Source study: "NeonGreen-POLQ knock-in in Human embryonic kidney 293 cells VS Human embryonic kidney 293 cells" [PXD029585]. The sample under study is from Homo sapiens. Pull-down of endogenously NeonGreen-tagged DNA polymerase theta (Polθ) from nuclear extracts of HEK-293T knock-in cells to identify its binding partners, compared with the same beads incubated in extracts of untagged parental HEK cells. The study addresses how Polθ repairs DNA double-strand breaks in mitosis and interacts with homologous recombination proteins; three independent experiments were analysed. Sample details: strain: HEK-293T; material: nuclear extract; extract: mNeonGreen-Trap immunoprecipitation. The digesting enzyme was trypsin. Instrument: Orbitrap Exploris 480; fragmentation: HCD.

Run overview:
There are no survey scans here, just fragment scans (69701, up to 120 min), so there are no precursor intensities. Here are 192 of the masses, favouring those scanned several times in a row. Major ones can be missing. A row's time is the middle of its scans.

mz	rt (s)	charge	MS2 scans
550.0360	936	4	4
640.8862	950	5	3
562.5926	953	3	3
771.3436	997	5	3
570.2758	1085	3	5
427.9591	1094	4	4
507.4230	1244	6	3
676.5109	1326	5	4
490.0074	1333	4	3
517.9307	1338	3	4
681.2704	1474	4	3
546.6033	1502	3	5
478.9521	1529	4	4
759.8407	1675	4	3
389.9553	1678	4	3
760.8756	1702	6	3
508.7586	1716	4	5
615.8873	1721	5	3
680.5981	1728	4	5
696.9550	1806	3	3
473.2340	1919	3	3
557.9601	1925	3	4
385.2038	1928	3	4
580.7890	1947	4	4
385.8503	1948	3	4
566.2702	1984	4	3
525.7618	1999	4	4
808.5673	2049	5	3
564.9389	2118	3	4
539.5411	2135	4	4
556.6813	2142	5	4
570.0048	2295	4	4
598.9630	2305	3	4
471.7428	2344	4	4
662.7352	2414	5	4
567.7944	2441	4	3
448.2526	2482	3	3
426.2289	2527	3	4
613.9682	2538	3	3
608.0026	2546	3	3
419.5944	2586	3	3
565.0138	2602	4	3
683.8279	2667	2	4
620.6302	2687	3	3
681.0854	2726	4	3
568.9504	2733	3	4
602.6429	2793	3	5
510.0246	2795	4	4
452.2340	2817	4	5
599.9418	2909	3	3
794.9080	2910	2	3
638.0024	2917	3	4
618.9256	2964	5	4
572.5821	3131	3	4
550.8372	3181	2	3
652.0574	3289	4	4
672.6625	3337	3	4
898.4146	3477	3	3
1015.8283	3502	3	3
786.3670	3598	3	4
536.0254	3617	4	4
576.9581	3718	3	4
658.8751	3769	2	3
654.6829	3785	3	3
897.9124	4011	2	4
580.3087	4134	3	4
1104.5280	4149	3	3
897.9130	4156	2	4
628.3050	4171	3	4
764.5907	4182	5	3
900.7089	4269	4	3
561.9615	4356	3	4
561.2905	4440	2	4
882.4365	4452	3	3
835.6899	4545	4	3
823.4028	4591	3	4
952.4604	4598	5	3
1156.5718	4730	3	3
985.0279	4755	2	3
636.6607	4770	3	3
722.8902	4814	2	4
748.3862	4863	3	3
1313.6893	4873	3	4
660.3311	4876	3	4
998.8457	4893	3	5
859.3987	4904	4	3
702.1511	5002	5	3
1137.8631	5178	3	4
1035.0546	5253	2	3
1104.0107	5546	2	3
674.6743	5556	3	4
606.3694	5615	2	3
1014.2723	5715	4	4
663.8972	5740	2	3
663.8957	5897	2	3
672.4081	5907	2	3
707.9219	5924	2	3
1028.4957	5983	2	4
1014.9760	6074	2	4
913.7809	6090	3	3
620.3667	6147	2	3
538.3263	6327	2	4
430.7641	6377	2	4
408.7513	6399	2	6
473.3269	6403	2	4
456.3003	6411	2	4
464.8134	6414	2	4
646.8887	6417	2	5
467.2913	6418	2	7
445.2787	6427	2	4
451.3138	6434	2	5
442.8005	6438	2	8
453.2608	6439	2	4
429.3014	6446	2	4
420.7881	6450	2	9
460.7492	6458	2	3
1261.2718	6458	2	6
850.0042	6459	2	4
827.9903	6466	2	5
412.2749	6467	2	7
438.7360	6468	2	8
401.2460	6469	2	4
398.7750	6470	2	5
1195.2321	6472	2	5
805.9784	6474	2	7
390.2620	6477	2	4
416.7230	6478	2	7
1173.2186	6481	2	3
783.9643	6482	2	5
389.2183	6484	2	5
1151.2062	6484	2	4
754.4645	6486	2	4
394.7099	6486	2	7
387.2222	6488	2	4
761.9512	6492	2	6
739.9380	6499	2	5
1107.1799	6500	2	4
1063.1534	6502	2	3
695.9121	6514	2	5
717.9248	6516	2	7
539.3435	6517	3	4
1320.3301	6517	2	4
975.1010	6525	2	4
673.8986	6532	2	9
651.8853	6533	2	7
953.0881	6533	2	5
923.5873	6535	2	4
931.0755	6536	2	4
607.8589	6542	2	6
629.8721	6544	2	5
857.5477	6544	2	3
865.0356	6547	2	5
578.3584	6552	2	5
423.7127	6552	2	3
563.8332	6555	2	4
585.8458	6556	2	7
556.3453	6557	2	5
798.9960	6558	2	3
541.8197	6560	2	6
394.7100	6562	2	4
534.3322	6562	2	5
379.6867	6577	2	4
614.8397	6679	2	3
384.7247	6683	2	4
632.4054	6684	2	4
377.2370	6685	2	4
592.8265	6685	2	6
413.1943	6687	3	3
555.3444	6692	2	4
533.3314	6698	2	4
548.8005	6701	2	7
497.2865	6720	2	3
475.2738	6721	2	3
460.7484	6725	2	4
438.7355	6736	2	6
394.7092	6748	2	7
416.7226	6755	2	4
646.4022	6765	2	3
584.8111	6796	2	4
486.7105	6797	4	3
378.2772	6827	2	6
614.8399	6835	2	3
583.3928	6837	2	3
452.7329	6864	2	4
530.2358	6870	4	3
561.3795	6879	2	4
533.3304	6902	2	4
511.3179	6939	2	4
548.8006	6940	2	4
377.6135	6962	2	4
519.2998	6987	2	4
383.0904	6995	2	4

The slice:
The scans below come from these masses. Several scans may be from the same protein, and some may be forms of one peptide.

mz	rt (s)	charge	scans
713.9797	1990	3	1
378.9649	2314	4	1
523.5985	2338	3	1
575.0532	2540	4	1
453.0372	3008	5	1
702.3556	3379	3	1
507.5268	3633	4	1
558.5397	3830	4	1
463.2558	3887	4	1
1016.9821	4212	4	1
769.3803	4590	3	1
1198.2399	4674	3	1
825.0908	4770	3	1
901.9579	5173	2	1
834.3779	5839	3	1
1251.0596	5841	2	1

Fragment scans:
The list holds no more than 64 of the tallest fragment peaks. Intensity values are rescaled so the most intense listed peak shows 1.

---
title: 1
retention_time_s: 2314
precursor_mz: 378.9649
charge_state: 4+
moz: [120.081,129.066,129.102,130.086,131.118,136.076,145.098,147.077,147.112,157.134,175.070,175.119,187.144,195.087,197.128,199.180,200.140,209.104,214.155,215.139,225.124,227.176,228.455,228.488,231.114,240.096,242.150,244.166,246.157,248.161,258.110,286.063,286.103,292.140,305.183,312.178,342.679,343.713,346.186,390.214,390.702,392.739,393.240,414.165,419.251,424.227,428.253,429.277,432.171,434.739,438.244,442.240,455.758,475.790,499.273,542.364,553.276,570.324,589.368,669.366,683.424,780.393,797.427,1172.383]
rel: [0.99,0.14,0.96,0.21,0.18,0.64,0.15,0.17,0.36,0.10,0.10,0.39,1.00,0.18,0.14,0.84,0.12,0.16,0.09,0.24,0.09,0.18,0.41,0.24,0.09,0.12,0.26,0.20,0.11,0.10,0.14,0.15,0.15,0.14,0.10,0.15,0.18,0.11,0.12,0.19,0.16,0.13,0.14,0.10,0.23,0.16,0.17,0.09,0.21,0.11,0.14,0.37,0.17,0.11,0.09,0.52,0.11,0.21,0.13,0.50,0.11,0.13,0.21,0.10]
Fragment matches: y1 +K 147.112, y2 +T 248.161, y4 +GH 442.240, y6 +LK 683.424, y7²⁺ +T 392.739, y8²⁺ +A 428.253, b2 +SS 175.070, b4 +EQ 432.171, y1-H2O 129.102, y1-NH3 130.086, y4-H2O 424.227, y8-H2O²⁺ 419.251, y9-H2O²⁺ 475.790, b3-H2O 286.103, b4-H2O 414.165, a2 147.077, y7²⁺ 13C 393.240
Best match: SSEQILATLKGHTK (prob. 98%)

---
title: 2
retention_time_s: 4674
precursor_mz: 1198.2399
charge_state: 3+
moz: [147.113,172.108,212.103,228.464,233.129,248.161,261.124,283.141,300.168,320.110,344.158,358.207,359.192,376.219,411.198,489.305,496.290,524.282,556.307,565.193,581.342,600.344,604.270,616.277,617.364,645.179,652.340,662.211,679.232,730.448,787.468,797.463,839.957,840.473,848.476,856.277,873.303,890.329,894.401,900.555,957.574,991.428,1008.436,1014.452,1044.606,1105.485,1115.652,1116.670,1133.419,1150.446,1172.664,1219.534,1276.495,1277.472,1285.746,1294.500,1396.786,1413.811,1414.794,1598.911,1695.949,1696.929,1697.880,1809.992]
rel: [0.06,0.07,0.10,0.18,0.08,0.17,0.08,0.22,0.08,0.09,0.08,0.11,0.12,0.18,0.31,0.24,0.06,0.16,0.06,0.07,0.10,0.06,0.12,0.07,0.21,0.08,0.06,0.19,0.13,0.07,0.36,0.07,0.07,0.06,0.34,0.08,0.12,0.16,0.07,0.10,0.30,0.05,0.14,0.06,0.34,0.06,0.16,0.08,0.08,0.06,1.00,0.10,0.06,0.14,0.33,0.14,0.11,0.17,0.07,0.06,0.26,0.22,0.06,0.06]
Fragment matches: y1 +K 147.113, y2 +T 248.161, y3 +Q 376.219, y4 +I 489.305, y5 +Q 617.364, y6 +L 730.448, y7 +G 787.468, y8 +L 900.555, y9 +G 957.574, y10 +S 1044.606, y11 +A 1115.652, y12 +G 1172.664, y13 +I 1285.746, y14 +Q 1413.811, y17 +PGQ 1695.949, y17²⁺ 848.476, y18 +N 1809.992, b3 +MGM 320.110, b5 +MN 565.193, b6 +N 679.232, b8 +PN 890.329, b10 +PY 1150.446, b12 +GS 1294.500, y3-H2O 358.207, y3-NH3 359.192, y5-NH3 600.344, y14-NH3 1396.786, y17-NH3²⁺ 839.957, b6-NH3 662.211, b8-NH3 873.303, b10-NH3 1133.419, b12-H2O 1276.495, b12-NH3 1277.472, int. NP 212.103, int. PY-CO 233.129, int. PY 261.124, int. PGQ 283.141, int. TQN 344.158, int. PGQQ 411.198, int. PGQQI 524.282, int. PYTQN 604.270, int. PNPYGS 616.277
Best match: MGMMNNPNPYGSPYTQNPGQQIGASGLGLQIQTK (prob. 99%)

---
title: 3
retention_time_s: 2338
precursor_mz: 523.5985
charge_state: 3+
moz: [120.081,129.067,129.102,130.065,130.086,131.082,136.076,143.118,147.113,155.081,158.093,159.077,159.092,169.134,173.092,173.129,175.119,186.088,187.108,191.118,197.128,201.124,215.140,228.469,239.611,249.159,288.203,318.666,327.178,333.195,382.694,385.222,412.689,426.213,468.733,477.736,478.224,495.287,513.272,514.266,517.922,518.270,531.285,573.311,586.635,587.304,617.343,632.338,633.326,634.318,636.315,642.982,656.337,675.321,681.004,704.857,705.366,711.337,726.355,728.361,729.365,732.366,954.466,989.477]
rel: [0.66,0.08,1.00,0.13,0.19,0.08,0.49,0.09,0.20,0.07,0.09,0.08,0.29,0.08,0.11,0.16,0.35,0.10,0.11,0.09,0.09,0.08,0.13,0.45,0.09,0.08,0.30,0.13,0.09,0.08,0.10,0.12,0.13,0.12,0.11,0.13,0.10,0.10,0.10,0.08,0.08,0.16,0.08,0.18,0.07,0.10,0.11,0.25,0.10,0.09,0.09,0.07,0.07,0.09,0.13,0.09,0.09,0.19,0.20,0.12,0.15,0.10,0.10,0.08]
Fragment matches: y1 +R 175.119, y2 +L 288.203, y4 +QD 531.285, y5 +T 632.338, b6²⁺ 412.689, y1-NH3 158.093, y3-H2O 385.222, y4-NH3 514.266, b2-H2O²⁺ 120.081, b3-NH3 426.213, parent-NH3³⁺ 517.922, imm(W) 159.092
Best match: KQWHEDITQDLR (prob. 99%)

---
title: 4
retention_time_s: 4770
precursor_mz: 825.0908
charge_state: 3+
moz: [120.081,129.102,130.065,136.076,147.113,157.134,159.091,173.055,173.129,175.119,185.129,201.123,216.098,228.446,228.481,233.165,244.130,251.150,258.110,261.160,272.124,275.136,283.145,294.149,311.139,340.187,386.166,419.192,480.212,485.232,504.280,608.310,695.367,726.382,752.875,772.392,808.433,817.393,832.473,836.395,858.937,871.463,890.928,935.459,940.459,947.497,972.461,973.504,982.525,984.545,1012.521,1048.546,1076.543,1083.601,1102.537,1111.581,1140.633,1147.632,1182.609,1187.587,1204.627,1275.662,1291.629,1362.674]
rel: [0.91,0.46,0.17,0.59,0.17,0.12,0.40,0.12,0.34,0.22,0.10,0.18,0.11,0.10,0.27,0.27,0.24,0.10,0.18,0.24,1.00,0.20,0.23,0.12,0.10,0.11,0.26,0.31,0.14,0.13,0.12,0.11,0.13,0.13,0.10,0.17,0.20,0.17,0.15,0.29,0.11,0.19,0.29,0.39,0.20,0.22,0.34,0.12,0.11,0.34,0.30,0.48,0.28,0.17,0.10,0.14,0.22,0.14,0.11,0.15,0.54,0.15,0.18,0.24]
Fragment matches: y1 +R 175.119, y7 832.473, y8 +D 947.497, y9 +E 1076.543, y11 +SQ 1291.629, y12 +A 1362.674, b9 1012.521, b10 +V 1111.581, b11 +A 1182.609, y10-NH3 1187.587, y15-H2O²⁺ 858.937, b6-H2O 608.310, b8-H2O 808.433, a10 1083.601, imm(W) 159.091
Best match: RPLGDSLSWVASQEDTNCILLR (prob. 90%)
Another precursor seems to contribute: DGVFLYFEDNAGVIVNNKGEM(+15.99)K [z=3] - y1 147.113, b2 173.055, b3 272.124, y2 294.149, b4 419.192, y4 480.212, y7 836.395, y8 935.459, y9 1048.546, y11 1204.627

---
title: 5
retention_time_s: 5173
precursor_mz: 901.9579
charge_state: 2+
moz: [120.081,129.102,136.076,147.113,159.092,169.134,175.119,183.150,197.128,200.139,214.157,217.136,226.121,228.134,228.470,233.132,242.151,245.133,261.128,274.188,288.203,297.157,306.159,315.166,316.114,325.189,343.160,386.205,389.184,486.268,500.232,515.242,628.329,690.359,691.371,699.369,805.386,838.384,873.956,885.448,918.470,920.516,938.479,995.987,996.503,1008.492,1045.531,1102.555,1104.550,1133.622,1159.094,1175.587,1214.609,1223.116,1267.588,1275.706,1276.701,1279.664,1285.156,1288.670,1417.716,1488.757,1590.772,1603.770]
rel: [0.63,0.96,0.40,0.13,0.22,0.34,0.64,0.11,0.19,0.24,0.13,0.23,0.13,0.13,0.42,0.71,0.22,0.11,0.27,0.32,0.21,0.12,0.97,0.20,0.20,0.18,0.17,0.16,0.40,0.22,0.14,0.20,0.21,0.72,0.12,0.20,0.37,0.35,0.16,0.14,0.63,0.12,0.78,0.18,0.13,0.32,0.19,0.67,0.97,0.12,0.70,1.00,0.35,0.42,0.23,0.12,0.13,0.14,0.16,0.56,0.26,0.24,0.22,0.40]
Fragment matches: y1 +R 175.119, y2 +M 306.159, y6 690.359, y7 +D 805.386, y8 +I 918.470, y9 +W 1104.550, y10 +A 1175.587, y11 +L 1288.670, y12 +E 1417.716, y13 +A 1488.757, y14 +D 1603.770, b2 +AK 200.139, b3 +D 315.166, b4 +A 386.205, b5 +E 515.242, b6 +L 628.329, b7 +A 699.369, b8 +W 885.448, b3-H2O 297.157, int. DAE 316.114, imm(W) 159.092
Best match: AKDAELAWIDGVLDMR (prob. 99%)

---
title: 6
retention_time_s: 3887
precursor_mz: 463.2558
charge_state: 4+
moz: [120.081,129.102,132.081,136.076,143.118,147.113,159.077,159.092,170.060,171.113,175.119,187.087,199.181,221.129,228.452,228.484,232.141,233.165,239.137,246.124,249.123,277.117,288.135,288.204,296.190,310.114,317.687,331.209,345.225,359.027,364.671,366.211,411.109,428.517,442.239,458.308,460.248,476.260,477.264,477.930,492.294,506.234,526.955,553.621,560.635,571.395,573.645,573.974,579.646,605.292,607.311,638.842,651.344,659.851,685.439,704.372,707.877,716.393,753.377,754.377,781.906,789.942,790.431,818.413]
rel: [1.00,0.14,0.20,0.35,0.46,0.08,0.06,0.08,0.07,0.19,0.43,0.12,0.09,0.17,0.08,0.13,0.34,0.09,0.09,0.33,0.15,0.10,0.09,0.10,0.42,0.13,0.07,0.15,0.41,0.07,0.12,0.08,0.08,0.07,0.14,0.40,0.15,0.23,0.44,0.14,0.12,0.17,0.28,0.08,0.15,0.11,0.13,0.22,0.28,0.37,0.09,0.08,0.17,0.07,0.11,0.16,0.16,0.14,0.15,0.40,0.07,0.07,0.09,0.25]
Fragment matches: y1 +R 175.119, y4²⁺ +FLR 296.190, y10²⁺ 659.851, y11²⁺ +L 716.393, y11³⁺ 477.930, y12²⁺ +F 789.942, y12³⁺ 526.955, y13³⁺ +T 560.635, y14³⁺ +G 579.646, b2 +LG 171.113, y10-NH3²⁺ 651.344, y11-NH3²⁺ 707.877, a2 143.118, imm(F) 120.081
Best match: LGTFLENRVNDFLRR (prob. 98%)
Another precursor seems to contribute: DGHPVVVNILIGR [z=3] - y2 232.141, b3 310.114, y3 345.225, y4 458.308, b5 506.234, y5 571.395, y6 685.439, b7 704.372, b8 818.413

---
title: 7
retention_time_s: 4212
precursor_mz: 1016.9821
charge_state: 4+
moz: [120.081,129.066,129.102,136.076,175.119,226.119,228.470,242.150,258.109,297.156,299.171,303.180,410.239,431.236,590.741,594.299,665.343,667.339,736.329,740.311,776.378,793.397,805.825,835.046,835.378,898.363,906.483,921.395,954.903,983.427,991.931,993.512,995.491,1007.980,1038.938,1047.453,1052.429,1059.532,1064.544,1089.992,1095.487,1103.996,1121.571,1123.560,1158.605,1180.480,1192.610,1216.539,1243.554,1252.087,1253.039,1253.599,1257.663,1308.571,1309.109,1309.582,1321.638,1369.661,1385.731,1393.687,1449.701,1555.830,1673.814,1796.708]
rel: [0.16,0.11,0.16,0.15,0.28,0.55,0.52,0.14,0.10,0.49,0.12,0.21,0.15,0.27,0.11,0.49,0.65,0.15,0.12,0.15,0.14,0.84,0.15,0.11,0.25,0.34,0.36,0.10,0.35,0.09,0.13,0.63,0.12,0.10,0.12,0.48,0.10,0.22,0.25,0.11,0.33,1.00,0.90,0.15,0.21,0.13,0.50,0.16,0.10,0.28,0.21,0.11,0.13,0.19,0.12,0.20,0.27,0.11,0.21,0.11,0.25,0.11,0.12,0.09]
Fragment matches: y1 +R 175.119, y2 +Q 303.180, y3 +Q 431.236, y4 +Y 594.299, y5 +A 665.343, y6 +Q 793.397, y7 +L 906.483, y8 +S 993.512, y9 +A 1064.544, y10 +G 1121.571, y11 +A 1192.610, y12 +E 1321.638, y14 +GA 1449.701, b7 921.395, b8 +M 1052.429, b9 +Q 1180.480, b9²⁺ 590.741, b12²⁺ +QGN 740.311, b13²⁺ +M 805.825, b15²⁺ +GQ 898.363, b16²⁺ +I 954.903, b17²⁺ +G 983.427, b18²⁺ +Q 1047.453, b19²⁺ +L 1103.996, b19³⁺ 736.329, b21²⁺ +PQ 1216.539, b22²⁺ +A 1252.087, b22³⁺ 835.046, y6-NH3 776.378, b18-NH3²⁺ 1038.938, b19-NH3²⁺ 1095.487, b22-NH3²⁺ 1243.554, int. GA 129.066, int. PQ 226.119, int. QI 242.150, int. GAE 258.109, int. PQA 297.156, int. GQI 299.171, int. LPQA 410.239, imm(Y) 136.076, b22³⁺ 13C 835.378
Best match: MQHHMQQMQQGNMGQIGQLPQALGAEAGASLQAYQQR (prob. 99%)

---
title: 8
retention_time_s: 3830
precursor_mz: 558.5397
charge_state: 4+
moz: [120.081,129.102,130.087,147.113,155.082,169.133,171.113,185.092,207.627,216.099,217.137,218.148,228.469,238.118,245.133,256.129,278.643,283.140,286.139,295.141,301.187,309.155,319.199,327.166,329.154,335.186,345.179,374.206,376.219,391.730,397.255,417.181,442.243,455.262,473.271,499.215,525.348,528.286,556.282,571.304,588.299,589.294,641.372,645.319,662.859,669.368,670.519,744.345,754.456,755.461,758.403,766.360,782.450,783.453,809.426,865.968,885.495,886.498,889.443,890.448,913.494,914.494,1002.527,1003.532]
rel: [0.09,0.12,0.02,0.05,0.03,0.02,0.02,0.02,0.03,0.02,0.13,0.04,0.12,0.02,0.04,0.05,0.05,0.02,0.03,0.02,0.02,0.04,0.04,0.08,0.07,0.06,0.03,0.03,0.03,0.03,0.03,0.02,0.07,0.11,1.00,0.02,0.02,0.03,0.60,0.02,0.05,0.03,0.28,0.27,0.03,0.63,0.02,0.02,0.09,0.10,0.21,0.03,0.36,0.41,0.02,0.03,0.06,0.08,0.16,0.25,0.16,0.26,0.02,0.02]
Fragment matches: y8 914.494, y18²⁺ 1002.527, a2 129.102
Best match: VGADPALLDRHGDSAM(+15.99)HLALR (prob. 60%)

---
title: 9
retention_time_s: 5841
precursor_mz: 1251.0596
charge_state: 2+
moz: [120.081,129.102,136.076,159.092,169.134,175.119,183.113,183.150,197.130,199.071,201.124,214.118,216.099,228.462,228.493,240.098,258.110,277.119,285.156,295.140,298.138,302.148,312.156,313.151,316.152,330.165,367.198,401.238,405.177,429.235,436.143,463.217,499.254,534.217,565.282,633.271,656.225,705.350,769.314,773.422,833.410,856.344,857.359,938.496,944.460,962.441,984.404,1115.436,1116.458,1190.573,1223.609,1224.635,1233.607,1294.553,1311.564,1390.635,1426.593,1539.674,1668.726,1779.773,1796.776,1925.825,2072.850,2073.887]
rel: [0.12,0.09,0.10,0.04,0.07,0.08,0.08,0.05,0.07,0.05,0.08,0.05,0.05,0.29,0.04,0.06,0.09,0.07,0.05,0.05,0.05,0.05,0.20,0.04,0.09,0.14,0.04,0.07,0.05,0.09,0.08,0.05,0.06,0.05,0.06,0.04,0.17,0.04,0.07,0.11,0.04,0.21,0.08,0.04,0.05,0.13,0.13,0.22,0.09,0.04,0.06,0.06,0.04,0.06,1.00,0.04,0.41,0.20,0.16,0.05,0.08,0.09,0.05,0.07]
Fragment matches: y1 +R 175.119, y10 1115.436, y12 +PV 1311.564, y13 +D 1426.593, y14 +I 1539.674, y15 +E 1668.726, y16 +Q 1796.776, y17 +E 1925.825, y18 +F 2072.850, b2 +LS 201.124, b3 +E 330.165, b4 +V 429.235, b6 +FE 705.350, b7 +Q 833.410, b8 +E 962.441, b10 +ID 1190.573, y12-NH3 1294.553, y16-NH3 1779.773, b2-H2O 183.113, b3-H2O 312.156, a4 401.238, int. PV-CO 169.134, int. PV 197.130, int. EQ-H2O 240.098, int. EQ 258.110, int. FE 277.119, int. SEV-H2O 298.138, int. SEV 316.152, int. FEQ 405.177, int. SEVF 463.217, int. FEQE 534.217, imm(F) 120.081, imm(Y) 136.076
Best match: LSEVFEQEIDPVM(+15.99)QS(-18.01)LGYCCGR (prob. 80%)

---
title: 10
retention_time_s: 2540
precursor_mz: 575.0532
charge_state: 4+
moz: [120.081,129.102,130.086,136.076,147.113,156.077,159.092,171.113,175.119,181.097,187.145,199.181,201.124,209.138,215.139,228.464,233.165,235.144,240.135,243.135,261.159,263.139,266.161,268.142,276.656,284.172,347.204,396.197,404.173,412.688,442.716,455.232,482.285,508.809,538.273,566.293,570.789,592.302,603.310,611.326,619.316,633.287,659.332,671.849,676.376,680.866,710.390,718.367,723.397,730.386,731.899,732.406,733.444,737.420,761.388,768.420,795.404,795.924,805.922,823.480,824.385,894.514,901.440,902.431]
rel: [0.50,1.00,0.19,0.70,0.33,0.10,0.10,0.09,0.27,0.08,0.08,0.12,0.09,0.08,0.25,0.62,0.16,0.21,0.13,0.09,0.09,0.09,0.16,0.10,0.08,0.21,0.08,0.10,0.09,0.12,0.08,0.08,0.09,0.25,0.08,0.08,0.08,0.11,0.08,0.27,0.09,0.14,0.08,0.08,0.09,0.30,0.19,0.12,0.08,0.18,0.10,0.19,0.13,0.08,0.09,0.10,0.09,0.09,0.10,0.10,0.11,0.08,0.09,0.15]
Fragment matches: y1 +K 147.113, y2 +H 284.172, y8²⁺ 508.809, y12²⁺ 737.420, b6²⁺ 412.688, b14²⁺ 901.440, y1-H2O 129.102, y1-NH3 130.086, y2-H2O 266.161, b2-NH3 240.135, b2-H2O²⁺ 120.081, b6-NH3²⁺ 404.173, parent-NH3⁴⁺ 570.789, imm(W) 159.092
Best match: KQWHEDITQDLRNHLVHK (prob. 90%)

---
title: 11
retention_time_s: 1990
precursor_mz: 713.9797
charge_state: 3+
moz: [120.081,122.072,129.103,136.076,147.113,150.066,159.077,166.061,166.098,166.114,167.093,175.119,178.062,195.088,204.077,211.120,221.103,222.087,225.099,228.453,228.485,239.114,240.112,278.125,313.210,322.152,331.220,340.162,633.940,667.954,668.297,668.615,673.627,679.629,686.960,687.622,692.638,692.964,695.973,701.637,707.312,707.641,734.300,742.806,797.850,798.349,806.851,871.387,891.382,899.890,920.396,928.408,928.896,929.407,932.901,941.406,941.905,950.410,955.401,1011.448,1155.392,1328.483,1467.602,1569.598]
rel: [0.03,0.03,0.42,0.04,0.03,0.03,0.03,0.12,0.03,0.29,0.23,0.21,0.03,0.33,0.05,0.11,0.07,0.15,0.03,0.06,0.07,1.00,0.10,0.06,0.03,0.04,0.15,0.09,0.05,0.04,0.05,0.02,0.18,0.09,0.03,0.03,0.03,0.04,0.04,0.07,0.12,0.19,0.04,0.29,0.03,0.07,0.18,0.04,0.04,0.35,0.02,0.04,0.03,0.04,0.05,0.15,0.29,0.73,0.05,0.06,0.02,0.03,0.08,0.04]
Fragment matches: y1 +R 175.119, y2 +R 331.220, y2²⁺ 166.114, b2 +TH 239.114, b3 +T 340.162, y2-H2O 313.210, b2-H2O 221.103, b3-H2O 322.152, a2 211.120, imm(F) 120.081
Best match: THTGEKPFQCEFEGCDRR (prob. 90%)

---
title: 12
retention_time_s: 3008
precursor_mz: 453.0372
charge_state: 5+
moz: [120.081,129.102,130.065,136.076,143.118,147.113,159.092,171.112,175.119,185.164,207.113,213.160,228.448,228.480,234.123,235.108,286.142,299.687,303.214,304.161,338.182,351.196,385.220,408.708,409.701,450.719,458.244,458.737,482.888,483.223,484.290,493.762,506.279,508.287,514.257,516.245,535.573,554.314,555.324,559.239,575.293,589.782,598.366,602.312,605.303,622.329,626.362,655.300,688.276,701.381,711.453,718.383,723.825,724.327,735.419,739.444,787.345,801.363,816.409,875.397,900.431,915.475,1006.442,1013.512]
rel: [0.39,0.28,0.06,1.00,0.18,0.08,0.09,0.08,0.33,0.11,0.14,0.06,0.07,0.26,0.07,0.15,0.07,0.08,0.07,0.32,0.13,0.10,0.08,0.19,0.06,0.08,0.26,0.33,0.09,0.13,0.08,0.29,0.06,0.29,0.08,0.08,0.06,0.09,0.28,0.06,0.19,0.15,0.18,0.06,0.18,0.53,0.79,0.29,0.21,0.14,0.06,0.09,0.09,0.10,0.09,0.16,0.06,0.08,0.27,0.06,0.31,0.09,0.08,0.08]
Fragment matches: y1 +R 175.119, y2 +K 303.214, y4 +NH 554.314, y5 +F 701.381, y5²⁺ 351.196, y6 +D 816.409, y6²⁺ 408.708, y7 +V 915.475, y7²⁺ 458.244, y8²⁺ +A 493.762, y9²⁺ +Y 575.293, b2 +IV 213.160, b8 900.431, b8²⁺ 450.719, b9 +I 1013.512, a2 185.164, imm(F) 120.081, imm(Y) 136.076
Best match: IVKDGEEEIVYAVDFNHKR (prob. 99%)

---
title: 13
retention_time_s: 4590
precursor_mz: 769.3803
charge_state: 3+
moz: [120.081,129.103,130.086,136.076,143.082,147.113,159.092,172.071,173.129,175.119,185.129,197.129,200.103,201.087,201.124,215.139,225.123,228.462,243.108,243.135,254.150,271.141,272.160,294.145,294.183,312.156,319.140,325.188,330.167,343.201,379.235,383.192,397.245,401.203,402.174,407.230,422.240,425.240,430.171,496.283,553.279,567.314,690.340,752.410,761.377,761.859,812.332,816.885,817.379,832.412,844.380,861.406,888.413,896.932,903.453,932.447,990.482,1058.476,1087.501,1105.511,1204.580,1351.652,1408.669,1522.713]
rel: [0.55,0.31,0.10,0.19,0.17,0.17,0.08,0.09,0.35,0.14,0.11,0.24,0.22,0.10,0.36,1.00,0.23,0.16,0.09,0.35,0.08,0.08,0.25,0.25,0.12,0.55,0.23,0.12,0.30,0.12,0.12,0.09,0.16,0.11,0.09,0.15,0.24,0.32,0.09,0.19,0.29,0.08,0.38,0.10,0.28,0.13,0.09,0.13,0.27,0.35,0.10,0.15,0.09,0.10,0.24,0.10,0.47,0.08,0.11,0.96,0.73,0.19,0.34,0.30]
Fragment matches: y1 +K 147.113, y2 +F 294.183, y4 +GA 422.240, y5 +M 553.279, y6 +H 690.340, y7 +A 761.377, y8 +A 832.412, y9 +A 903.453, y10 +S 990.482, y11 +D 1105.511, y12 +V 1204.580, y13 +F 1351.652, y14 +G 1408.669, y15 +N 1522.713, y15²⁺ 761.859, y17²⁺ +AQ 861.406, y18²⁺ +A 896.932, y19²⁺ +A 932.447, b2 +EL 243.135, b3 +S 330.167, y1-H2O 129.103, y1-NH3 130.086, y11-H2O 1087.501, y16-H2O²⁺ 816.885, y16-NH3²⁺ 817.379, y18-NH3²⁺ 888.413, b2-H2O 225.123, b3-H2O 312.156, b4-H2O 425.240, b6-H2O 567.314, a2 215.139, int. AA 143.082, int. NG 172.071, int. LS-CO 173.129, int. LA 185.129, int. AQ 200.103, int. LS 201.124, int. QN 243.108, int. SLA-H2O 254.150, int. AAQ 271.141, int. SLA 272.160, int. NGF 319.140, int. SLAA 343.201, imm(F) 120.081
Best match: ELSLAAAQNGFVDSAAAHMGAFK (prob. 99%)

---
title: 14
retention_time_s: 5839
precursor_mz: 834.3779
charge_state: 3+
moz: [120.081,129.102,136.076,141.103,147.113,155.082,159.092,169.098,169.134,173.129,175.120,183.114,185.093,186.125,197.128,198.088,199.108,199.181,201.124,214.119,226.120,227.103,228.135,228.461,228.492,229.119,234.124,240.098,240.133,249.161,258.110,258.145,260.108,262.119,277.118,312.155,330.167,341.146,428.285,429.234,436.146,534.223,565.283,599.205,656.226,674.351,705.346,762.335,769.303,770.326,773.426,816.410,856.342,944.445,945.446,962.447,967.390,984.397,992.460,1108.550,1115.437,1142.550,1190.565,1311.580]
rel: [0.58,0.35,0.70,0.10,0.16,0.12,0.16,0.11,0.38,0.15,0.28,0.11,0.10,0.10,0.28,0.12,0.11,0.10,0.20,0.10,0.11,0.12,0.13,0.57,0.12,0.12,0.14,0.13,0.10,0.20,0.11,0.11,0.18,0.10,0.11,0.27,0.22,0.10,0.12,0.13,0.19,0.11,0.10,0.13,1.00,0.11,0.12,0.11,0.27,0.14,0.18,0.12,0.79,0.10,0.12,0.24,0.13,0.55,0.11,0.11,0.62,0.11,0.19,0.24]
Fragment matches: y1 +R 175.120, y10 1115.437, y12 +PV 1311.580, b2 +LS 201.124, b3 +E 330.167, b4 +V 429.234, b6 +FE 705.346, b8 +QE 962.447, b10 +ID 1190.565, b2-H2O 183.114, b3-H2O 312.155, b8-H2O 944.445, a2 173.129, int. S(-18.01)LG 240.133, int. FEQE 534.223, imm(F) 120.081, imm(Y) 136.076, b8-H2O 13C 945.446
Best match: LSEVFEQEIDPVM(+15.99)QS(-18.01)LGYCCGR (prob. 35%)

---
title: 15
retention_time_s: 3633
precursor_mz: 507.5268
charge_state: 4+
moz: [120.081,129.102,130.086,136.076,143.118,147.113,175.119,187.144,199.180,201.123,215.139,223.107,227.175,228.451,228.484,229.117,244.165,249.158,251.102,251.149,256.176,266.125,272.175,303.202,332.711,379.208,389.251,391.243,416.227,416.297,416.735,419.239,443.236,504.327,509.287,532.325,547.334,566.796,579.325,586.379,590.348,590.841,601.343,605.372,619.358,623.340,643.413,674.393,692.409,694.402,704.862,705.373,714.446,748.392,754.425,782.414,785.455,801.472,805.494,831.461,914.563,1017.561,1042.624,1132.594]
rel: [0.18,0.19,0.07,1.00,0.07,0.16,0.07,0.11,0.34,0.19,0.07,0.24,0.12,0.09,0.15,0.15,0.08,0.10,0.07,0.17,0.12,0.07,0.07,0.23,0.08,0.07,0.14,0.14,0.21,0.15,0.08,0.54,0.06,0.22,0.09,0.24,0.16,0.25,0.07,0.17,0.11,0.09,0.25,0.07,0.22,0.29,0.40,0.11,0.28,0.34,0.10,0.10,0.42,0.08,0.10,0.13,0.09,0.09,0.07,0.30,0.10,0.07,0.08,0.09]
Fragment matches: y1 +K 147.113, y2 +P 244.165, y4 +FR 547.334, y5 +F 694.402, y6 +H 831.461, y6²⁺ 416.227, y8 +SV 1017.561, y8²⁺ 509.287, y9 +D 1132.594, y9²⁺ 566.796, y10²⁺ +L 623.340, y11²⁺ +Y 704.862, y12²⁺ +S 748.392, b2 +RV 256.176, b3 +Y 419.239, b4 +I 532.325, b5 +S 619.358, b6 +Y 782.414, y1-H2O 129.102, y1-NH3 130.086, b2-NH3²⁺ 120.081, b5-H2O 601.343, a3 391.243, a4 504.327, a6 754.425, int. IS 201.123, int. SY-CO 223.107, int. LD 229.117, int. SY 251.102, imm(Y) 136.076
Best match: RVYISYLDSVHFFRPK (prob. 99%)
Another precursor seems to contribute: LLIHQSLAGGIIGVK [z=3] - b2 227.175, y3 303.202, b5 605.372, y7 643.413, b6 692.409, y8 714.446, b7 805.494, y10 914.563, y11 1042.624

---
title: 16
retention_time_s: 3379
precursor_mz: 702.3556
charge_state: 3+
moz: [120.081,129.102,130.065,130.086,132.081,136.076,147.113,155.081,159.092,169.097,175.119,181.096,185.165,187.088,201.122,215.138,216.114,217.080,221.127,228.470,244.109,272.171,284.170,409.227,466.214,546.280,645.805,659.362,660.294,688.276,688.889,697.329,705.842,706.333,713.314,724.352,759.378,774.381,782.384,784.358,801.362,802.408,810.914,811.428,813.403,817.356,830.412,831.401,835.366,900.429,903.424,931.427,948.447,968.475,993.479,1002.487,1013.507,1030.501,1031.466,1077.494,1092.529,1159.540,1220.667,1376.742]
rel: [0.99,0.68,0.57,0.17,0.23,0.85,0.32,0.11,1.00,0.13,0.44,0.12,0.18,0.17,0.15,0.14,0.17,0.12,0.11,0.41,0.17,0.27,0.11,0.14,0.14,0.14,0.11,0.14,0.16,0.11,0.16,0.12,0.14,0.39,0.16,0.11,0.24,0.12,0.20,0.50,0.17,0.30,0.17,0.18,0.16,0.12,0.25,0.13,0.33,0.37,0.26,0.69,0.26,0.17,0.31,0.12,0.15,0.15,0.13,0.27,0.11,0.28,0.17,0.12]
Against scan 12, the neutral mass is about 156.10 Da lighter. Shared peaks include scan 12's b8 and b9. Shifted by that mass: that scan's y2 to 147.113 (y1 here), y7 to 759.378 (y6 here).
Fragment matches: y1 +K 147.113, y2 +H 284.170, y6 759.378, y7 +A 830.412, y8 +Y 993.479, y9 +V 1092.529, b8 900.429, b9 +I 1013.507, y1-H2O 129.102, y1-NH3 130.086, y7-NH3 813.403, a2 185.165, imm(F) 120.081, imm(Y) 136.076
Best match: IVKDGEEEIVYAVDFNHK (prob. 90%)

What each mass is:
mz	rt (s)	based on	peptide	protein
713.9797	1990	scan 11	THTGEKPFQCEFEGCDRR	ZIC2
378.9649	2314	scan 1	SSEQILATLKGHTK	PRPF19
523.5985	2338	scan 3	KQWHEDITQDLR	EP300
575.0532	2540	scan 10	KQWHEDITQDLRNHLVHK	EP300
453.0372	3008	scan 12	IVKDGEEEIVYAVDFNHKR	CPSF2
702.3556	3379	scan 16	IVKDGEEEIVYAVDFNHK	CPSF2
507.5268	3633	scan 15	RVYISYLDSVHFFRPK	EP300
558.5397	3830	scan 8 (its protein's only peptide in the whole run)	VGADPALLDRHGDSAM(+15.99)HLALR (uncertain)	NFKB2, if the peptide is right (rests on one peptide)
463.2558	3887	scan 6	LGTFLENRVNDFLRR	EP300
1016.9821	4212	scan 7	MQHHMQQMQQGNMGQIGQLPQALGAEAGASLQAYQQR	EP300
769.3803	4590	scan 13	ELSLAAAQNGFVDSAAAHMGAFK	ZIC2
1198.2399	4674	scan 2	MGMMNNPNPYGSPYTQNPGQQIGASGLGLQIQTK	EP300
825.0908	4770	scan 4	RPLGDSLSWVASQEDTNCILLR	MIS18A
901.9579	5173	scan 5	AKDAELAWIDGVLDMR	CPSF2
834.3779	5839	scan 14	LSEVFEQEIDPVM(+15.99)QS(-18.01)LGYCCGR (only a guess)	EP300, if the peptide is right
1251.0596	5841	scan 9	LSEVFEQEIDPVM(+15.99)QS(-18.01)LGYCCGR (uncertain)	EP300, if the peptide is right

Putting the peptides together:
- Scans 2, 3, 6, 7, 10 and 15: 6 peptides of Histone acetyltransferase p300 (EP300, Q09472). These scans cover residues 244-277, 569-586, 1298-1312, 1392-1407 and 2227-2263 of its 2414 residues. Scans 9 and 14 may belong here too.
- Scans 5, 12 and 16: 3 peptides of Cleavage and polyadenylation specificity factor subunit 2 (CPSF2, Q9P2I0). These scans cover residues 162-180 and 623-638 of its 782 residues.
- Scans 11 and 13: 2 peptides of Zinc finger protein ZIC 2 (ZIC2, O95409). These scans cover residues 39-61 and 356-373 of its 532 residues.